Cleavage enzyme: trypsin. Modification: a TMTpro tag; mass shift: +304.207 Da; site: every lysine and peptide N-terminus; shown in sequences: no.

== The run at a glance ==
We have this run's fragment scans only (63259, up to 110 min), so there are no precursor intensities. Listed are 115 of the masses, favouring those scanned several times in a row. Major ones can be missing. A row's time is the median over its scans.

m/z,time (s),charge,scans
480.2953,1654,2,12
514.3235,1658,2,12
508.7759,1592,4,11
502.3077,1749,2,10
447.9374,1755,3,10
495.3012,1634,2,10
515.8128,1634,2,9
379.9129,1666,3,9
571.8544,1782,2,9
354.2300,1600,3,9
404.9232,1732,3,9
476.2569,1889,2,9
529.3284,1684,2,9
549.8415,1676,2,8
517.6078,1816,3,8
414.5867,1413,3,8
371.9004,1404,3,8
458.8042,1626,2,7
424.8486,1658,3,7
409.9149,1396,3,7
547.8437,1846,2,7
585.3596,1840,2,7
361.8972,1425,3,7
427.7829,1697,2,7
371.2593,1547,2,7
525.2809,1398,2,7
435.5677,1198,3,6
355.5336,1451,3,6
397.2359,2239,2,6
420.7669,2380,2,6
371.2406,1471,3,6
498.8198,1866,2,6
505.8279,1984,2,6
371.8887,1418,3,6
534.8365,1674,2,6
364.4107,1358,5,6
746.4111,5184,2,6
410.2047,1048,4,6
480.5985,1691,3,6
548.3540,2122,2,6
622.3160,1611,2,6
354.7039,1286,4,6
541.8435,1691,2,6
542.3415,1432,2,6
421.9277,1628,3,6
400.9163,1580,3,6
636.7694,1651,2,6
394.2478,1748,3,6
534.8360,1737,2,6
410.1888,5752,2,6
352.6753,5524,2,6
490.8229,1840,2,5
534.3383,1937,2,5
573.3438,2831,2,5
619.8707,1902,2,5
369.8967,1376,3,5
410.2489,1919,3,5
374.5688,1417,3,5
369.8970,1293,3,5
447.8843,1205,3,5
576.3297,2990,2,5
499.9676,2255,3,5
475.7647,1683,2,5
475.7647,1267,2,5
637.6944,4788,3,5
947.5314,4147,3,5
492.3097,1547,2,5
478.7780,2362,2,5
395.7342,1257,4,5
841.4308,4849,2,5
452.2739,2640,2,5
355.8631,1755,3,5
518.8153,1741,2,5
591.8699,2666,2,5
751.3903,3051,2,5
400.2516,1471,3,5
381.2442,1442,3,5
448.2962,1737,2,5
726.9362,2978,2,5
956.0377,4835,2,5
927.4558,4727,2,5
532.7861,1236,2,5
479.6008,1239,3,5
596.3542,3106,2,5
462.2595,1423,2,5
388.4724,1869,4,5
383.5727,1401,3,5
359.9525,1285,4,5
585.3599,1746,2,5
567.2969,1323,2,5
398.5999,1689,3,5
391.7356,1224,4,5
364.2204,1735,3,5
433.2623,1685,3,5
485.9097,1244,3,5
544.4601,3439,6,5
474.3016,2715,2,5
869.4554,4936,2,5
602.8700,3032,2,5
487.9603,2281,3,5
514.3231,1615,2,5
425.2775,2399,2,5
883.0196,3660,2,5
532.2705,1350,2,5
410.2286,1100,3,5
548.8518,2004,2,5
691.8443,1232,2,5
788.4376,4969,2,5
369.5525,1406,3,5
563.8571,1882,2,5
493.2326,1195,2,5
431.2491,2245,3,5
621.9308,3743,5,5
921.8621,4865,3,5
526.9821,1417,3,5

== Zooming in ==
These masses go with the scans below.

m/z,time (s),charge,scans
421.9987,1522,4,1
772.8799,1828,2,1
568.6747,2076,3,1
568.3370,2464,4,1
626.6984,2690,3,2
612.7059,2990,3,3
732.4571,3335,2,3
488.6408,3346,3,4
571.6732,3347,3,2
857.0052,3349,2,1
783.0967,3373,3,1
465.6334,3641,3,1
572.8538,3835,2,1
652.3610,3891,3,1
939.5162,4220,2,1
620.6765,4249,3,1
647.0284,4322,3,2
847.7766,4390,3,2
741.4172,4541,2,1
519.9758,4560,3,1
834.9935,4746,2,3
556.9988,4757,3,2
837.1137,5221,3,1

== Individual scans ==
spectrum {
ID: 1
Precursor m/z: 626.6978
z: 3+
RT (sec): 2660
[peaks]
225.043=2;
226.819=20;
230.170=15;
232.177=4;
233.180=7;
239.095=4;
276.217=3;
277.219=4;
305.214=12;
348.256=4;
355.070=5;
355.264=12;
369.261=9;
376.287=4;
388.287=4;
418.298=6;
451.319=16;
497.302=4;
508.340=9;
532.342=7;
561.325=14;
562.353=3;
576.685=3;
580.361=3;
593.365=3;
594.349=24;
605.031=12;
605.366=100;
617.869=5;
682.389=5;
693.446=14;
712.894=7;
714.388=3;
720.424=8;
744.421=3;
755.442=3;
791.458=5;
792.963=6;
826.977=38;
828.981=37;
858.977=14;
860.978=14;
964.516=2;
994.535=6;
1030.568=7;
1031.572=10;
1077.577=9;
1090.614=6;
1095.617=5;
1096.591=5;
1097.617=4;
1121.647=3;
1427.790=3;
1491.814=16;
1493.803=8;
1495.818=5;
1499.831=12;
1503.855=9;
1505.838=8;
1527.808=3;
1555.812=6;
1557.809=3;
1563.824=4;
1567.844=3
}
ID: KM[Oxidation]GEDLEK
Reliability: high, 90%
Interpreted peaks: 305.214 intact tag | 369.261 b1(2+) | 451.319 y1 | 562.353 y2-H2O | 580.361 y2 | 605.366 p-CH4SO(3+) | 693.446 y3 | 714.388 b7(2+) | 994.535 y6 | 1077.577 y7-CH4SO | 1121.647 b5-CH4SO

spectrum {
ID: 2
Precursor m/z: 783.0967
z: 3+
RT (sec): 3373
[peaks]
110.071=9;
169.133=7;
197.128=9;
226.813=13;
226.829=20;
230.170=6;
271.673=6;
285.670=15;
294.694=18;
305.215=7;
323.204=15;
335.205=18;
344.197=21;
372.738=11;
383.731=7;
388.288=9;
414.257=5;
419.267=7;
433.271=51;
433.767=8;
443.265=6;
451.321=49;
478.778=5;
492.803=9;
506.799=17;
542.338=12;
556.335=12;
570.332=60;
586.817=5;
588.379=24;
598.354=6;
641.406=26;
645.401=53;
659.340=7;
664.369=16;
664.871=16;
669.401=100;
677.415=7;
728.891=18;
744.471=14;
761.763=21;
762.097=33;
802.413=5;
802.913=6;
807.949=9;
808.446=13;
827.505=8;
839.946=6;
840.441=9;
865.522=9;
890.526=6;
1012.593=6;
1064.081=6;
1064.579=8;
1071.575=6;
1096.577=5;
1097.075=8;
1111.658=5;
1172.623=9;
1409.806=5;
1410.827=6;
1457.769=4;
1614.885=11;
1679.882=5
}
ID: QHVPVFVTDEM[Oxidation]VGHK
Reliability: very high, 99%
Interpreted peaks: 110.071 Imm-H | 169.133 int. VP-CO | 197.128 int. VP | 285.670 b2(2+) | 294.694 y2(2+) | 305.215 intact tag | 323.204 y3(2+) | 335.205 b3(2+) | 344.197 int. PVF | 372.738 y4(2+) | 383.731 b4(2+) | 433.271 b1 | 443.265 int. VPVF | 451.321 y1 | 506.799 b6(2+) | 542.338 a2 | 556.335 b7(2+) | 570.332 b2 | 588.379 y2 | 641.406 a3 | 645.401 y3 | 659.340 y9-H2O(2+) | 664.369 b9(2+) | 664.871 b9(2+)+i | 669.401 b3 | 728.891 b10(2+) | 744.471 y4 | 761.763 p-CH4SO(3+) | 762.097 p-CH4SO(3+)+i | 802.413 b11(2+) | 802.913 b11(2+)+i | 807.949 y12-CH4SO(2+) | 808.446 y12-CH4SO(2+)+i | 827.505 y5-CH4SO | 839.946 y12(2+) | 840.441 y12(2+)+i | 865.522 b5 | 1012.593 b6 | 1071.575 y7-CH4SO | 1111.658 b7 | 1172.623 y8-CH4SO | 1614.885 y12-CH4SO

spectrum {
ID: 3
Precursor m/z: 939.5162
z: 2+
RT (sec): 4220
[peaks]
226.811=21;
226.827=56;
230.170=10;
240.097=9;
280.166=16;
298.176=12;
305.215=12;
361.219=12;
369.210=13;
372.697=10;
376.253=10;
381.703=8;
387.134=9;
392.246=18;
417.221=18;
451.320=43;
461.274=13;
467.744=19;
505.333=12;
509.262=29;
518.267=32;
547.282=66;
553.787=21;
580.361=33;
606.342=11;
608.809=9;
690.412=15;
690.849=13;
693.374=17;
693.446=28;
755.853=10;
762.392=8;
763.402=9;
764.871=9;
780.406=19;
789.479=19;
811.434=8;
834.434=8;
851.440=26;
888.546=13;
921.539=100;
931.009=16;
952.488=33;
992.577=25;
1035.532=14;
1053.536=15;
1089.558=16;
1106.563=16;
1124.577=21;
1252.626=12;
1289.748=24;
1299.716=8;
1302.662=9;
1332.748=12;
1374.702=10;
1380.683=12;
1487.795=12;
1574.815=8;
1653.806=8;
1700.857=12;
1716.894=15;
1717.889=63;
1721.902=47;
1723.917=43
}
ID: SLANVVQLSN[Deamidated]GESVR
Reliability: very high, 98%
Interpreted peaks: 305.215 intact tag | 361.219 y3 | 392.246 b1 | 505.333 b2 | 547.282 y5 | 690.412 b4 | 789.479 b5 | 888.546 b6 | 931.009 p-NH3(2+) | 1089.558 y10 | 1302.662 y12

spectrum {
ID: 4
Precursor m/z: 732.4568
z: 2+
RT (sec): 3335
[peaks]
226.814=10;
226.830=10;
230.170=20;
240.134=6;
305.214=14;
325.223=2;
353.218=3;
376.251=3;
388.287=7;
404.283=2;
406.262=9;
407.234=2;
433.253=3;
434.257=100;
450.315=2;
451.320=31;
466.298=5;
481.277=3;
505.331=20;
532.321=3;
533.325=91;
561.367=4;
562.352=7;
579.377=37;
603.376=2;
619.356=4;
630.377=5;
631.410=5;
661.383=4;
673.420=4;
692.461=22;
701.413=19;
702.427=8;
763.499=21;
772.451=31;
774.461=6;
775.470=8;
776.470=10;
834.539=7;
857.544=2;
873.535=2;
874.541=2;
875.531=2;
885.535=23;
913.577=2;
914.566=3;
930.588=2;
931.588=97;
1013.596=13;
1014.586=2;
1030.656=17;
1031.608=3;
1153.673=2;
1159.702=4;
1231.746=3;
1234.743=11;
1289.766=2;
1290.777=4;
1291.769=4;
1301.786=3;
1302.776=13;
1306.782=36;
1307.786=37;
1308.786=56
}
ID: EVPAAIQK
Reliability: very high, 99%
Interpreted peaks: 240.134 int. PAA | 305.214 intact tag | 353.218 int. PAAI | 406.262 a1 | 434.257 b1 | 451.320 y1 | 466.298 y6(2+) | 481.277 int. PAAIQ | 505.331 a2 | 533.325 b2 | 561.367 y2-H2O | 562.352 y2-NH3 | 579.377 y2 | 630.377 b3 | 673.420 a4 | 692.461 y3 | 701.413 b4 | 763.499 y4 | 772.451 b5 | 834.539 y5 | 857.544 a6 | 885.535 b6 | 914.566 y6-NH3 | 931.588 y6 | 1013.596 b7 | 1030.656 y7

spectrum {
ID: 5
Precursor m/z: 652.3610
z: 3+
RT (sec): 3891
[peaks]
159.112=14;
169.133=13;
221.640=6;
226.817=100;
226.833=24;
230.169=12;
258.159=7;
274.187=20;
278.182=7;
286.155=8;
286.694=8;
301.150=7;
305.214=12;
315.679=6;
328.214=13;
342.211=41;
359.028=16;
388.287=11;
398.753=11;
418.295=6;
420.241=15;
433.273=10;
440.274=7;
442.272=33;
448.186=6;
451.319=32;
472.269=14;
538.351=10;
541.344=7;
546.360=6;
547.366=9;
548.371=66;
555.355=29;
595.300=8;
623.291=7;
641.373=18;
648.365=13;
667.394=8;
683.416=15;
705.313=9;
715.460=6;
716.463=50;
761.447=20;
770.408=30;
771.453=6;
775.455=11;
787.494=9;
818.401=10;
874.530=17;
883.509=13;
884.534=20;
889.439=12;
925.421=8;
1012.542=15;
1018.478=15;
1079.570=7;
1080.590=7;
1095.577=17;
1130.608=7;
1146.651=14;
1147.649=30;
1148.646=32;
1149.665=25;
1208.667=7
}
ID: HLQIM[Oxidation]ELEGAQLPR
Reliability: very high, 99%
Interpreted peaks: 221.640 b1(2+) | 278.182 b2(2+) | 305.214 intact tag | 342.211 b3(2+) | 398.753 b4(2+) | 442.272 b1 | 472.269 b5(2+) | 555.355 b2 | 641.373 y6 | 683.416 b3 | 770.408 y7 | 1012.542 y9 | 1095.577 y10-CH4SO | 1208.667 y11-CH4SO
Probable second peptide in the scan: QNTLLPVTDESK (3+), giving 451.319 y1 | 538.351 y2 | 648.365 b3 | 667.394 y3 | 761.447 b4 | 874.530 b5

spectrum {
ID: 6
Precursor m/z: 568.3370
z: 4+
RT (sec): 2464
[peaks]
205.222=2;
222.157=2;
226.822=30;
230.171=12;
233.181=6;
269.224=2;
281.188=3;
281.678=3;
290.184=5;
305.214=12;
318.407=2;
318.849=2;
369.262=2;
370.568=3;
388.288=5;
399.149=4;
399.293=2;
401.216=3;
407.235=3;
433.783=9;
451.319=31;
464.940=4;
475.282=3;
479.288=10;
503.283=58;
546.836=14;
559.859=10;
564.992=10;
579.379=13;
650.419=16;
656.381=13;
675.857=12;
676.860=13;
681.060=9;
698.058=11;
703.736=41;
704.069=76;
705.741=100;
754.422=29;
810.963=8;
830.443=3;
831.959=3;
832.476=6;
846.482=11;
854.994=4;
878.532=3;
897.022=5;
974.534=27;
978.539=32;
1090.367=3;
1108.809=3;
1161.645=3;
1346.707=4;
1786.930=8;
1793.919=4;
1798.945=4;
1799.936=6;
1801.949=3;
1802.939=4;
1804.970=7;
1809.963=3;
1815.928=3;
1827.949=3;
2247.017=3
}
ID: KESRPGEDIAQK
Reliability: very high, 99%
Interpreted peaks: 281.678 y2-NH3(2+) | 305.214 intact tag | 369.262 b1(2+) | 370.568 b4(3+) | 399.149 int. PGED | 433.783 b2(2+) | 451.319 y1 | 464.940 b7(3+) | 503.283 b8(3+) | 546.836 b4-NH3(2+) | 579.379 y2 | 650.419 y3 | 754.422 b8(2+) | 810.963 b9(2+) | 846.482 b10(2+) | 878.532 y5 | 1161.645 y8

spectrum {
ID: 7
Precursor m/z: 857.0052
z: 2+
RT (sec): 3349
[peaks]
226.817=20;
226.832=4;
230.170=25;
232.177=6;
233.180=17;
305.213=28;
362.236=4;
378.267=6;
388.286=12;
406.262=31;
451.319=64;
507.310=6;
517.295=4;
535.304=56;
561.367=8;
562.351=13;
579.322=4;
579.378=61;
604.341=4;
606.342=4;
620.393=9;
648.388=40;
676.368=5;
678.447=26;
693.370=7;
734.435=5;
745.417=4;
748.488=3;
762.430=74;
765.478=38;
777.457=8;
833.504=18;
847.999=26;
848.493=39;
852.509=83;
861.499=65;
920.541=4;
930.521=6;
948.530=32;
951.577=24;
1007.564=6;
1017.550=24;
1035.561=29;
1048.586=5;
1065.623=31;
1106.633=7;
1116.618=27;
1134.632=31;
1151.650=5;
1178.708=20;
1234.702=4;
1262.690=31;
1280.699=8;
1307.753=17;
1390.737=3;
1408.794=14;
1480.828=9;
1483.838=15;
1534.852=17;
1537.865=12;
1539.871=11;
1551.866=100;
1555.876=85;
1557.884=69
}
ID: TELNVSSVQK
Reliability: very high, 99%
Interpreted peaks: 305.213 intact tag | 378.267 a1 | 406.262 b1 | 451.319 y1 | 507.310 a2 | 517.295 b2-H2O | 535.304 b2 | 561.367 y2-H2O | 562.351 y2-NH3 | 579.378 y2 | 620.393 a3 | 648.388 b3 | 678.447 y3 | 734.435 a4 | 762.430 b4 | 765.478 y4 | 833.504 a5 | 847.999 p-H2O(2+) | 848.493 p-NH3(2+) | 852.509 y5 | 861.499 b5 | 920.541 a6 | 930.521 b6-H2O | 948.530 b6 | 951.577 y6 | 1007.564 a7 | 1017.550 b7-H2O | 1035.561 b7 | 1048.586 y7-NH3 | 1065.623 y7 | 1106.633 a8 | 1116.618 b8-H2O | 1134.632 b8 | 1178.708 y8 | 1234.702 a9 | 1262.690 b9 | 1307.753 y9

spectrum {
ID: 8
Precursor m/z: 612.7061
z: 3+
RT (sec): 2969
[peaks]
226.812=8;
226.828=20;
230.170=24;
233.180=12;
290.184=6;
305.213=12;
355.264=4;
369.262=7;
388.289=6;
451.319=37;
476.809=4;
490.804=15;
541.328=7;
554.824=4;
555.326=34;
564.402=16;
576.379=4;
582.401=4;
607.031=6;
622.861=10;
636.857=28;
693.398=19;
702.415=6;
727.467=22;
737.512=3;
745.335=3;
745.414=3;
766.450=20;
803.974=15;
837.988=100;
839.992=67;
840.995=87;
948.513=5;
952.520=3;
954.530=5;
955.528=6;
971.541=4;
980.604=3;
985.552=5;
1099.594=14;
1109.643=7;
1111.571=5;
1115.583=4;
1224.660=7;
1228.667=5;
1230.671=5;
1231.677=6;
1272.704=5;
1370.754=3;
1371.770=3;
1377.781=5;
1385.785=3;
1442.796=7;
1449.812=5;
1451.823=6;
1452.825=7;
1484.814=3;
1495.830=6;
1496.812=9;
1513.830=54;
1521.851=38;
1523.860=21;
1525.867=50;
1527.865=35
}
ID: KNEEYLK
Reliability: very high, 99%
Interpreted peaks: 305.213 intact tag | 369.262 b1(2+) | 451.319 y1 | 490.804 b3(2+) | 555.326 b4(2+) | 564.402 y2 | 607.031 p-NH3(3+) | 636.857 b5(2+) | 693.398 b6(2+) | 727.467 y3 | 737.512 b1 | 980.604 b3 | 985.552 y5 | 1099.594 y6 | 1109.643 b4 | 1272.704 b5 | 1385.785 b6

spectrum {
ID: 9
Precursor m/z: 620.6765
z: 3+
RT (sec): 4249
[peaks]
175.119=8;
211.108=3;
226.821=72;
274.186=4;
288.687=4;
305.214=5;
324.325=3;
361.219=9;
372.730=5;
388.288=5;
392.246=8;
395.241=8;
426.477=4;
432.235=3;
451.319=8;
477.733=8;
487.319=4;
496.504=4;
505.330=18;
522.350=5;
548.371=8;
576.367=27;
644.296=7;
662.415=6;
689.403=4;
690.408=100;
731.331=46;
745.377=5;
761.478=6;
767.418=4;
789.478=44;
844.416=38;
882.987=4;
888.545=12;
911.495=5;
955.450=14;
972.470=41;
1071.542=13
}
Against scan 3, the neutral mass is about 18.01 Da lighter. Shared peaks include that scan's b1, b2, b4, b5, b6 and y3. Moved by the same mass: that scan's y10 to 1071.542.
ID: SLANVVQLSN[Ammonia-loss]GESVR
Reliability: moderate, 70%
Interpreted peaks: 175.119 y1 | 274.186 y2 | 305.214 intact tag | 361.219 y3 | 392.246 b1 | 477.733 y9-H2O(2+) | 487.319 b2-H2O | 505.330 b2 | 548.371 a3 | 576.367 b3 | 644.296 y6 | 662.415 a4 | 690.408 b4 | 731.331 y7 | 761.478 a5 | 789.478 b5 | 844.416 y8 | 888.545 b6 | 955.450 y9-NH3 | 972.470 y9 | 1071.542 y10

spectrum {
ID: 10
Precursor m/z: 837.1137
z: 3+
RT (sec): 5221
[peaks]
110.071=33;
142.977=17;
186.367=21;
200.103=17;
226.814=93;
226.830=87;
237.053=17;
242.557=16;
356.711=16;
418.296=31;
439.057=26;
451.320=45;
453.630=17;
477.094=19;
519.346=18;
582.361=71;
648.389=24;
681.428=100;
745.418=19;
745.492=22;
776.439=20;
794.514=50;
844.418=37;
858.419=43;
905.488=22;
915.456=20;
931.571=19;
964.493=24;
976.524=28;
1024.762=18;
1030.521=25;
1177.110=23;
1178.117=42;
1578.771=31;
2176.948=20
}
ID: ITEQEAQEMVDHLVMK
Reliability: very high, 99%
Interpreted peaks: 110.071 Imm-H | 200.103 int. AQ | 418.296 b1 | 451.320 y1 | 519.346 b2 | 582.361 y2 | 648.389 b3 | 681.428 y3 | 776.439 b4 | 794.514 y4 | 858.419 b12(2+) | 905.488 b5 | 931.571 y5 | 964.493 b14(2+) | 976.524 b6 | 1578.771 b11

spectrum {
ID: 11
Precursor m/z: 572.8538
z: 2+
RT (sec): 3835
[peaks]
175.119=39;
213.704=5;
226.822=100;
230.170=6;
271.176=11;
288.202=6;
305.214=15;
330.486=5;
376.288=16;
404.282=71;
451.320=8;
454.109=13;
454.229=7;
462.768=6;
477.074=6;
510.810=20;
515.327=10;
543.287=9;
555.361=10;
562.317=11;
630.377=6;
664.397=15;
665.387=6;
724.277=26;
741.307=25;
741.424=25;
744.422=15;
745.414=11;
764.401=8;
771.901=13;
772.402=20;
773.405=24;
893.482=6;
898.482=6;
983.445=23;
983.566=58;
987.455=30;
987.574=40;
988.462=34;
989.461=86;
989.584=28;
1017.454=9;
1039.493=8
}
ID: VPENLLR
Reliability: low, 60%
Interpreted peaks: 175.119 y1 | 271.176 y2-NH3 | 288.202 y2 | 305.214 intact tag | 376.288 a1 | 404.282 b1 | 454.229 int. PENL | 515.327 y4 | 630.377 b3 | 741.424 y6 | 744.422 b4

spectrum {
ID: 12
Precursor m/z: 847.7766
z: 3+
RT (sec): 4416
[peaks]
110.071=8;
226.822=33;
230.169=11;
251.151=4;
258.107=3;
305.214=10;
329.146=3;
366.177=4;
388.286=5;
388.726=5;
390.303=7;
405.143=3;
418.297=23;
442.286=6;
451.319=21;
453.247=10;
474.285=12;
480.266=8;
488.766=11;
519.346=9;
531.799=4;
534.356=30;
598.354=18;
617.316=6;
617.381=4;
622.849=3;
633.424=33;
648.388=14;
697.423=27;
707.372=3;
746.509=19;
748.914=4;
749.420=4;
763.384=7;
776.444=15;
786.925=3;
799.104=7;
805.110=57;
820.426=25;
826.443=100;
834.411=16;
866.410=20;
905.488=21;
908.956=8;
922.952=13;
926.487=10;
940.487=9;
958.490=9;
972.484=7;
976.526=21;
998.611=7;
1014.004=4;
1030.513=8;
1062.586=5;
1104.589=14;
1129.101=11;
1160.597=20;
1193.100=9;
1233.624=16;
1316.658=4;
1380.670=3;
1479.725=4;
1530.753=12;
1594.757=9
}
Compared with scan 10, the neutral mass is about 31.99 Da heavier. The peaks in common include that scan's b1, b2, b3, b4, b5, b6 and y1.
ID: ITEQEAQEM[Oxidation]VDHLVM[Oxidation]K
Reliability: very high, 99%
Interpreted peaks: 110.071 Imm-H | 305.214 intact tag | 329.146 int. QEA | 366.177 int. DHL | 390.303 a1 | 405.143 int. QEM[Oxidation] | 418.297 b1 | 442.286 y5-CH4SO(2+) | 451.319 y1 | 474.285 y5(2+) | 519.346 b2 | 531.799 y6(2+) | 534.356 y2-CH4SO | 598.354 y2 | 633.424 y3-CH4SO | 648.388 b3 | 697.423 y3 | 746.509 y4-CH4SO | 776.444 b4 | 826.443 p-CH4SO(3+) | 866.410 b12(2+) | 905.488 b5 | 922.952 b13(2+) | 972.484 b14(2+) | 976.526 b6 | 1062.586 y6 | 1104.589 b7 | 1233.624 b8 | 1316.658 b9-CH4SO | 1380.670 b9 | 1479.725 b10 | 1530.753 b11-CH4SO | 1594.757 b11

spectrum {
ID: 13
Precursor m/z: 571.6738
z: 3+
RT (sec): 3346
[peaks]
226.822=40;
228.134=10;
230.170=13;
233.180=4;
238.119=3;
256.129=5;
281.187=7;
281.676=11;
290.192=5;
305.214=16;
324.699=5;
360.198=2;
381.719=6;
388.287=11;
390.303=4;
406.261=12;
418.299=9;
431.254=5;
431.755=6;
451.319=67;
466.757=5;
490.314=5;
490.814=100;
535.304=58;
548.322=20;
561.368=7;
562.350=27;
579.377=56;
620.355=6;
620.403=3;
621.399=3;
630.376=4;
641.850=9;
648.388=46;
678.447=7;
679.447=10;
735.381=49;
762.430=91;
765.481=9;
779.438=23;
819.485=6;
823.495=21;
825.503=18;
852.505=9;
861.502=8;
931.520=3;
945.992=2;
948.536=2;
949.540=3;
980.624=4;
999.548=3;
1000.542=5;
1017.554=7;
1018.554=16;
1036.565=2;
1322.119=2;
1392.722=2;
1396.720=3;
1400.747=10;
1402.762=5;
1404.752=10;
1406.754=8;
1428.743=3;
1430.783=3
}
The same neutral mass as scan 7, at another charge and at about the same time. The peaks in common include that scan's b4, b5, b6, y1, y2, y3, y4 and y5.
ID: TELNVSSVQK
Reliability: very high, 99%
Interpreted peaks: 228.134 int. LN | 281.676 y2-NH3(2+) | 290.192 y2(2+) | 305.214 intact tag | 406.261 b1 | 451.319 y1 | 535.304 b2 | 561.368 y2-H2O | 562.350 y2-NH3 | 579.377 y2 | 630.376 b3-H2O | 648.388 b3 | 678.447 y3 | 762.430 b4 | 765.481 y4 | 852.505 y5 | 861.502 b5 | 948.536 b6 | 949.540 b6+i | 1017.554 b7-H2O

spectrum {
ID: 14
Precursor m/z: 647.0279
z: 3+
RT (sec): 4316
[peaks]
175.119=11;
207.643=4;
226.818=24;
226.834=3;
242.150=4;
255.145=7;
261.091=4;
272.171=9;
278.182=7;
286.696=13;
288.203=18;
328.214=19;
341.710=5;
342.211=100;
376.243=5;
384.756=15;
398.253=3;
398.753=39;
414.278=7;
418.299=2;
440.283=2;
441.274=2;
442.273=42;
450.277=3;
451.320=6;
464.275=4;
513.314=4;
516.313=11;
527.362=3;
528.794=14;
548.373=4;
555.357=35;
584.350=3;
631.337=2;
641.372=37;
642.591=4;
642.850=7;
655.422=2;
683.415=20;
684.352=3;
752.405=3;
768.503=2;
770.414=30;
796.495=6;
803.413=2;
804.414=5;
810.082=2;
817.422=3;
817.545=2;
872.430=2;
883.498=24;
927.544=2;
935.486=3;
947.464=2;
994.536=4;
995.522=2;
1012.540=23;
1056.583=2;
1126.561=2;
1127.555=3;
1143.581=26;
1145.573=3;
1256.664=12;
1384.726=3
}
Relative to scan 5, this peptide measures about 16.00 Da lighter. The peaks in common include scan 5's b2, b2(2+), b3, b3(2+), b4(2+), y6, y7 and y9. Shifted by that mass, divided by the ion's charge: that scan's b5(2+) to 464.275.
ID: HLQIMELEGAQLPR
Reliability: very high, 99%
Interpreted peaks: 175.119 y1 | 242.150 int. LQ | 255.145 y2-NH3 | 261.091 int. ME | 272.171 y2 | 278.182 b2(2+) | 342.211 b3(2+) | 398.753 b4(2+) | 414.278 a1 | 442.273 b1 | 464.275 b5(2+) | 513.314 y4 | 527.362 a2 | 528.794 b6(2+) | 555.357 b2 | 584.350 y5 | 641.372 y6 | 655.422 a3 | 683.415 b3 | 684.352 y12-NH3(2+) | 752.405 y7-H2O | 768.503 a4 | 770.414 y7 | 796.495 b4 | 883.498 y8 | 927.544 b5 | 994.536 y9-H2O | 995.522 y9-NH3 | 1012.540 y9 | 1056.583 b6 | 1126.561 y10-NH3 | 1143.581 y10 | 1256.664 y11 | 1384.726 y12

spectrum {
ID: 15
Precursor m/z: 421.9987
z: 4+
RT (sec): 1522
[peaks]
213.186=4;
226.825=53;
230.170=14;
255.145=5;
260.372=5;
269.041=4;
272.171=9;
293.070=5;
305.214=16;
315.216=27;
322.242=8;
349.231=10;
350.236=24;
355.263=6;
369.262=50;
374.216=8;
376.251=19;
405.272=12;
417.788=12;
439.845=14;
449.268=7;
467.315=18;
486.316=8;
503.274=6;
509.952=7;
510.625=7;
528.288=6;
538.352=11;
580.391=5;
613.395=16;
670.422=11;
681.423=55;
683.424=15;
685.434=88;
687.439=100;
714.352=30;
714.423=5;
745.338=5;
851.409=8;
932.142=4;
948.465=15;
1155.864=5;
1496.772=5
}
ID: KPHGQ[Deamidated]QQPR
Reliability: high, 85%
Interpreted peaks: 255.145 y2-NH3 | 272.171 y2 | 305.214 intact tag | 369.262 b1(2+) | 417.788 b2(2+) | 486.316 b3(2+) | 528.288 y4 | 714.352 y6 | 851.409 y7 | 948.465 y8

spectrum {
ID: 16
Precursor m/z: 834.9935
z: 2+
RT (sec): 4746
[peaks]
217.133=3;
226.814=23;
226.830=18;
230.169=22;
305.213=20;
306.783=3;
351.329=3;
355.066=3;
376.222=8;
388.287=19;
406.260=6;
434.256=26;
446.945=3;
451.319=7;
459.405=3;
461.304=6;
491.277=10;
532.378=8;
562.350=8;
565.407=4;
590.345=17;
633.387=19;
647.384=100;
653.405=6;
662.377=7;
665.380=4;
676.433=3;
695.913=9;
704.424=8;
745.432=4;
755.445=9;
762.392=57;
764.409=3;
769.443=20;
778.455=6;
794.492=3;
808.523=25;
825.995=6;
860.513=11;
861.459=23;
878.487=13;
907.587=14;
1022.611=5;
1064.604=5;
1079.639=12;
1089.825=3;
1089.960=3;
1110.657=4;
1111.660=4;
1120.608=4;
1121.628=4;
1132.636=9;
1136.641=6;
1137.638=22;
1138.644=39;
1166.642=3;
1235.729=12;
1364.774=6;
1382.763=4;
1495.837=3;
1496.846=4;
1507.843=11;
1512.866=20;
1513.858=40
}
ID: EGVGDVKPFL
Reliability: very high, 99%
Interpreted peaks: 305.213 intact tag | 376.222 y3 | 406.260 a1 | 434.256 b1 | 491.277 b2 | 532.378 int. VK | 562.350 a3 | 590.345 b3 | 647.384 b7(2+) | 695.913 b8(2+) | 704.424 int. GDVK | 762.392 b5 | 769.443 b9(2+) | 808.523 y4 | 861.459 b6 | 907.587 y5 | 1022.611 y6 | 1079.639 y7 | 1235.729 y9

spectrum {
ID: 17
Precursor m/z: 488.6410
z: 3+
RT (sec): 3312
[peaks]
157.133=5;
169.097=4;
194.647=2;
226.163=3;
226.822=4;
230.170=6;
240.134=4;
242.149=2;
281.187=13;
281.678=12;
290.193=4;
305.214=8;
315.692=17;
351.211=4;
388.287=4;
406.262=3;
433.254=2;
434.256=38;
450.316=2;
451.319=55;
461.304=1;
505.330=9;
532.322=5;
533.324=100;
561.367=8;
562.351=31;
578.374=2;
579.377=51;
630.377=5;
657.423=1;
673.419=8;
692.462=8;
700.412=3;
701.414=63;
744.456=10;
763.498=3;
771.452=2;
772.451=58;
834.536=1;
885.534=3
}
Same neutral mass as scan 4, in a different charge state and at about the same time. Recurring here: that scan's b4, b5, b6, y1, y2, y3, y4 and y5.
ID: EVPAAIQK
Reliability: very high, 99%
Interpreted peaks: 169.097 int. PA | 226.163 y1(2+) | 240.134 int. PAA | 242.149 int. IQ | 281.678 y2-NH3(2+) | 290.193 y2(2+) | 305.214 intact tag | 406.262 a1 | 434.256 b1 | 451.319 y1 | 505.330 a2 | 533.324 b2 | 561.367 y2-H2O | 562.351 y2-NH3 | 579.377 y2 | 630.377 b3 | 673.419 a4 | 692.462 y3 | 701.414 b4 | 744.456 a5 | 763.498 y4 | 772.451 b5 | 834.536 y5 | 885.534 b6

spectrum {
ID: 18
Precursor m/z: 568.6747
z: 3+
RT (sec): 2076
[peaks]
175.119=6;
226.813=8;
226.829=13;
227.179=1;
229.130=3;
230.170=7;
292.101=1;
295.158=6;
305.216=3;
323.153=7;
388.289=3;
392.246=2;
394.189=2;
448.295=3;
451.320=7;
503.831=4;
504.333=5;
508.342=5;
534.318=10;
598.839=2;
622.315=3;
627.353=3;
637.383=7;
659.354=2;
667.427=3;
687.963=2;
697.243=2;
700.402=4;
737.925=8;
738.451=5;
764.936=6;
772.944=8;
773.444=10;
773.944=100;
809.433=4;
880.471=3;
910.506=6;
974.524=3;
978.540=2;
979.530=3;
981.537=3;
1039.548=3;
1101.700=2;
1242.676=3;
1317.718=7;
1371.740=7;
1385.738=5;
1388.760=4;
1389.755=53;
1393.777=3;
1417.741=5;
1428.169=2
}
ID: SKAGDEGK
Reliability: high, 90%
Interpreted peaks: 305.216 intact tag | 392.246 b1 | 448.295 b3(2+) | 451.320 y1 | 508.342 y2 | 534.318 b5(2+) | 598.839 b6(2+) | 627.353 b7(2+) | 637.383 y3 | 809.433 y5 | 880.471 y6

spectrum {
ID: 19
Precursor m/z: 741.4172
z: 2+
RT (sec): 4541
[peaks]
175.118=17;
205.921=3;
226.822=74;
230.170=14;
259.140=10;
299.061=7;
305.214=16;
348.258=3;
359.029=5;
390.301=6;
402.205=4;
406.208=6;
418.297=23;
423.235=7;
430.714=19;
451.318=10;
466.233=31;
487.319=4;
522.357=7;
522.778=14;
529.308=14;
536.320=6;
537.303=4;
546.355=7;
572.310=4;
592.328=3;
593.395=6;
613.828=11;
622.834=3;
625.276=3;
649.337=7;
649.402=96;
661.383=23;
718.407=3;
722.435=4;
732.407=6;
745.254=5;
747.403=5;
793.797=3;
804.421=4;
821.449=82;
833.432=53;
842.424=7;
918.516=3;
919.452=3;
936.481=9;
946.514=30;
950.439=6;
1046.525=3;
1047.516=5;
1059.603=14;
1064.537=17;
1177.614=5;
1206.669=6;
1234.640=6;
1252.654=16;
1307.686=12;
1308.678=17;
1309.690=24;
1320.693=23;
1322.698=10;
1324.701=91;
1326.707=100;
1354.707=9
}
ID: LQDGDLLFTR
Reliability: very high, 99%
Interpreted peaks: 175.118 y1 | 259.140 y2-NH3 | 305.214 intact tag | 390.301 a1 | 406.208 y3-NH3 | 418.297 b1 | 423.235 y3 | 536.320 y4 | 546.355 b2 | 649.402 y5 | 661.383 b3 | 718.407 b4 | 732.407 p-H2O(2+) | 747.403 y6-NH3 | 804.421 y7-NH3 | 821.449 y7 | 833.432 b5 | 918.516 a6 | 919.452 y8-NH3 | 936.481 y8 | 946.514 b6 | 1046.525 y9-H2O | 1047.516 y9-NH3 | 1059.603 b7 | 1064.537 y9 | 1206.669 b8

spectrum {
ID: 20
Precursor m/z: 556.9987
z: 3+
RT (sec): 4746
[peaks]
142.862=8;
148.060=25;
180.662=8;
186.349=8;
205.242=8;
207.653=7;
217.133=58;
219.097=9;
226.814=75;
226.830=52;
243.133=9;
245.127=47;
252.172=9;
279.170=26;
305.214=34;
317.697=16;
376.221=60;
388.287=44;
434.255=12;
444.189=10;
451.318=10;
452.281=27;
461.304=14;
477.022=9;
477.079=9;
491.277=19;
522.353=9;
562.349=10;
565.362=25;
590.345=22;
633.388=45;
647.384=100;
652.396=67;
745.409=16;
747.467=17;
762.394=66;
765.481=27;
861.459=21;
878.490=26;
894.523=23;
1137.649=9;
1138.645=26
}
The same neutral mass as scan 16, at another charge and at about the same time. Recurring here: that scan's b1, b2, b3, b5, b6, b7(2+) and y3.
ID: EGVGDVKPFL
Reliability: very high, 99%
Interpreted peaks: 279.170 y2 | 305.214 intact tag | 376.221 y3 | 434.255 b1 | 491.277 b2 | 562.349 a3 | 590.345 b3 | 647.384 b7(2+) | 762.394 b5 | 861.459 b6

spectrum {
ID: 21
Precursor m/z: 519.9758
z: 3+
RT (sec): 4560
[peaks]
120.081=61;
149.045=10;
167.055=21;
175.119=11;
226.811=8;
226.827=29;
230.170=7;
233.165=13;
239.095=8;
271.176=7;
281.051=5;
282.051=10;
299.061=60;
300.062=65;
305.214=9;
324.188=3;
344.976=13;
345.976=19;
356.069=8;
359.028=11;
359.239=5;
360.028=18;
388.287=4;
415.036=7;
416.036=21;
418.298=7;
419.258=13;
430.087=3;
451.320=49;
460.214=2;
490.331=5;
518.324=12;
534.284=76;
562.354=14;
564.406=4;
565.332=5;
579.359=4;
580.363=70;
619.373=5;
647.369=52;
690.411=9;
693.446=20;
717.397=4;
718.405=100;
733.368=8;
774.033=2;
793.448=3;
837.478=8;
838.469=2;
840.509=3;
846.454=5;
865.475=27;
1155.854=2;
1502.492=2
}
ID: NDLAFLEK
Reliability: very high, 99%
Interpreted peaks: 120.081 Imm-F | 305.214 intact tag | 419.258 b1 | 451.320 y1 | 534.284 b2 | 562.354 y2-H2O | 580.363 y2 | 619.373 a3 | 647.369 b3 | 690.411 a4 | 693.446 y3 | 718.405 b4 | 837.478 a5 | 840.509 y4 | 865.475 b5

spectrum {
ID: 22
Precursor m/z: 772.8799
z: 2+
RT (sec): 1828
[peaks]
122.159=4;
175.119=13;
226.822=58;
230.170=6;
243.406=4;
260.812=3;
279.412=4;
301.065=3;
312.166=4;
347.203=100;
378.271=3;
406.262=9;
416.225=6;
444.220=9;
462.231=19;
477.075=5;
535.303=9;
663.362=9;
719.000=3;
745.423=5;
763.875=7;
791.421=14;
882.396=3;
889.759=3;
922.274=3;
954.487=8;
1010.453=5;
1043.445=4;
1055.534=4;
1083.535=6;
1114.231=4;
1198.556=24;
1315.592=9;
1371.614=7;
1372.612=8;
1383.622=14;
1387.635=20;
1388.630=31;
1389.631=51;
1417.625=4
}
ID: TEQQYEN[Deamidated]ATR
Reliability: very high, 99%
Interpreted peaks: 175.119 y1 | 347.203 y3 | 378.271 a1 | 406.262 b1 | 444.220 y4-H2O | 462.231 y4 | 535.303 b2 | 663.362 b3 | 763.875 p-H2O(2+) | 791.421 b4 | 882.396 y7 | 954.487 b5 | 1010.453 y8 | 1055.534 a6 | 1083.535 b6 | 1198.556 b7

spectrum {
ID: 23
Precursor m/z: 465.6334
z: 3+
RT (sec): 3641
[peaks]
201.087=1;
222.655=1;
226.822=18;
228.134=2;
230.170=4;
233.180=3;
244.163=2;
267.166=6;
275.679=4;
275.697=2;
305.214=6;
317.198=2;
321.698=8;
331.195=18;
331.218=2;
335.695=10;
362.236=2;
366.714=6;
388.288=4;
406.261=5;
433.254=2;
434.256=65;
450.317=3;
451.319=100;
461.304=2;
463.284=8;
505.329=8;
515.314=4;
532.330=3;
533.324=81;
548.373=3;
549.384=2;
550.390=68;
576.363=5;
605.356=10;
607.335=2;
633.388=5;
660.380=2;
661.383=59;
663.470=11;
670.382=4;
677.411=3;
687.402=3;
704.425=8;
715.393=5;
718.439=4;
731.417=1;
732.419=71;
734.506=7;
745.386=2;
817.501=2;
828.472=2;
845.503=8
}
ID: EVQALVK
Reliability: low, 50%
Other contenders: EVQAIVK [low, 50%]
Interpreted peaks, taking the likeliest candidate: 228.134 int. VQ | 275.697 y2(2+) | 305.214 intact tag | 406.261 a1 | 434.256 b1 | 451.319 y1 | 505.329 a2 | 515.314 b2-H2O | 533.324 b2 | 550.390 y2 | 633.388 a3 | 661.383 b3 | 663.470 y3 | 704.425 a4 | 715.393 b4-NH3 | 732.419 b4 | 734.506 y4 | 828.472 b5-NH3 | 845.503 b5

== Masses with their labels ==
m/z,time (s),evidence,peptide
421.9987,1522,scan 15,KPHGQ[Deamidated]QQPR
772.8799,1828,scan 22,TEQQYEN[Deamidated]ATR
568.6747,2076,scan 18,SKAGDEGK
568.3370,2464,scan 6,KESRPGEDIAQK
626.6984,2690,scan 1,KM[Oxidation]GEDLEK
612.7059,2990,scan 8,KNEEYLK
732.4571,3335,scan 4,EVPAAIQK
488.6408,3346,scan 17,EVPAAIQK
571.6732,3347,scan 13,TELNVSSVQK
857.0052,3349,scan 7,TELNVSSVQK
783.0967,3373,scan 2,QHVPVFVTDEM[Oxidation]VGHK
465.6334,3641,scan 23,EVQALVK (I or L uncertain)
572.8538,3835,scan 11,VPENLLR (uncertain)
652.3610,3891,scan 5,HLQIM[Oxidation]ELEGAQLPR
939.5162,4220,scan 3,SLANVVQLSN[Deamidated]GESVR
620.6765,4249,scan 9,SLANVVQLSN[Ammonia-loss]GESVR (uncertain)
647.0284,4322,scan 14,HLQIMELEGAQLPR
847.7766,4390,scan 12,ITEQEAQEM[Oxidation]VDHLVM[Oxidation]K
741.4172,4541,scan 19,LQDGDLLFTR
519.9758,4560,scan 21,NDLAFLEK
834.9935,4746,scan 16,EGVGDVKPFL
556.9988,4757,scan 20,EGVGDVKPFL
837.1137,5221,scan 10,ITEQEAQEMVDHLVMK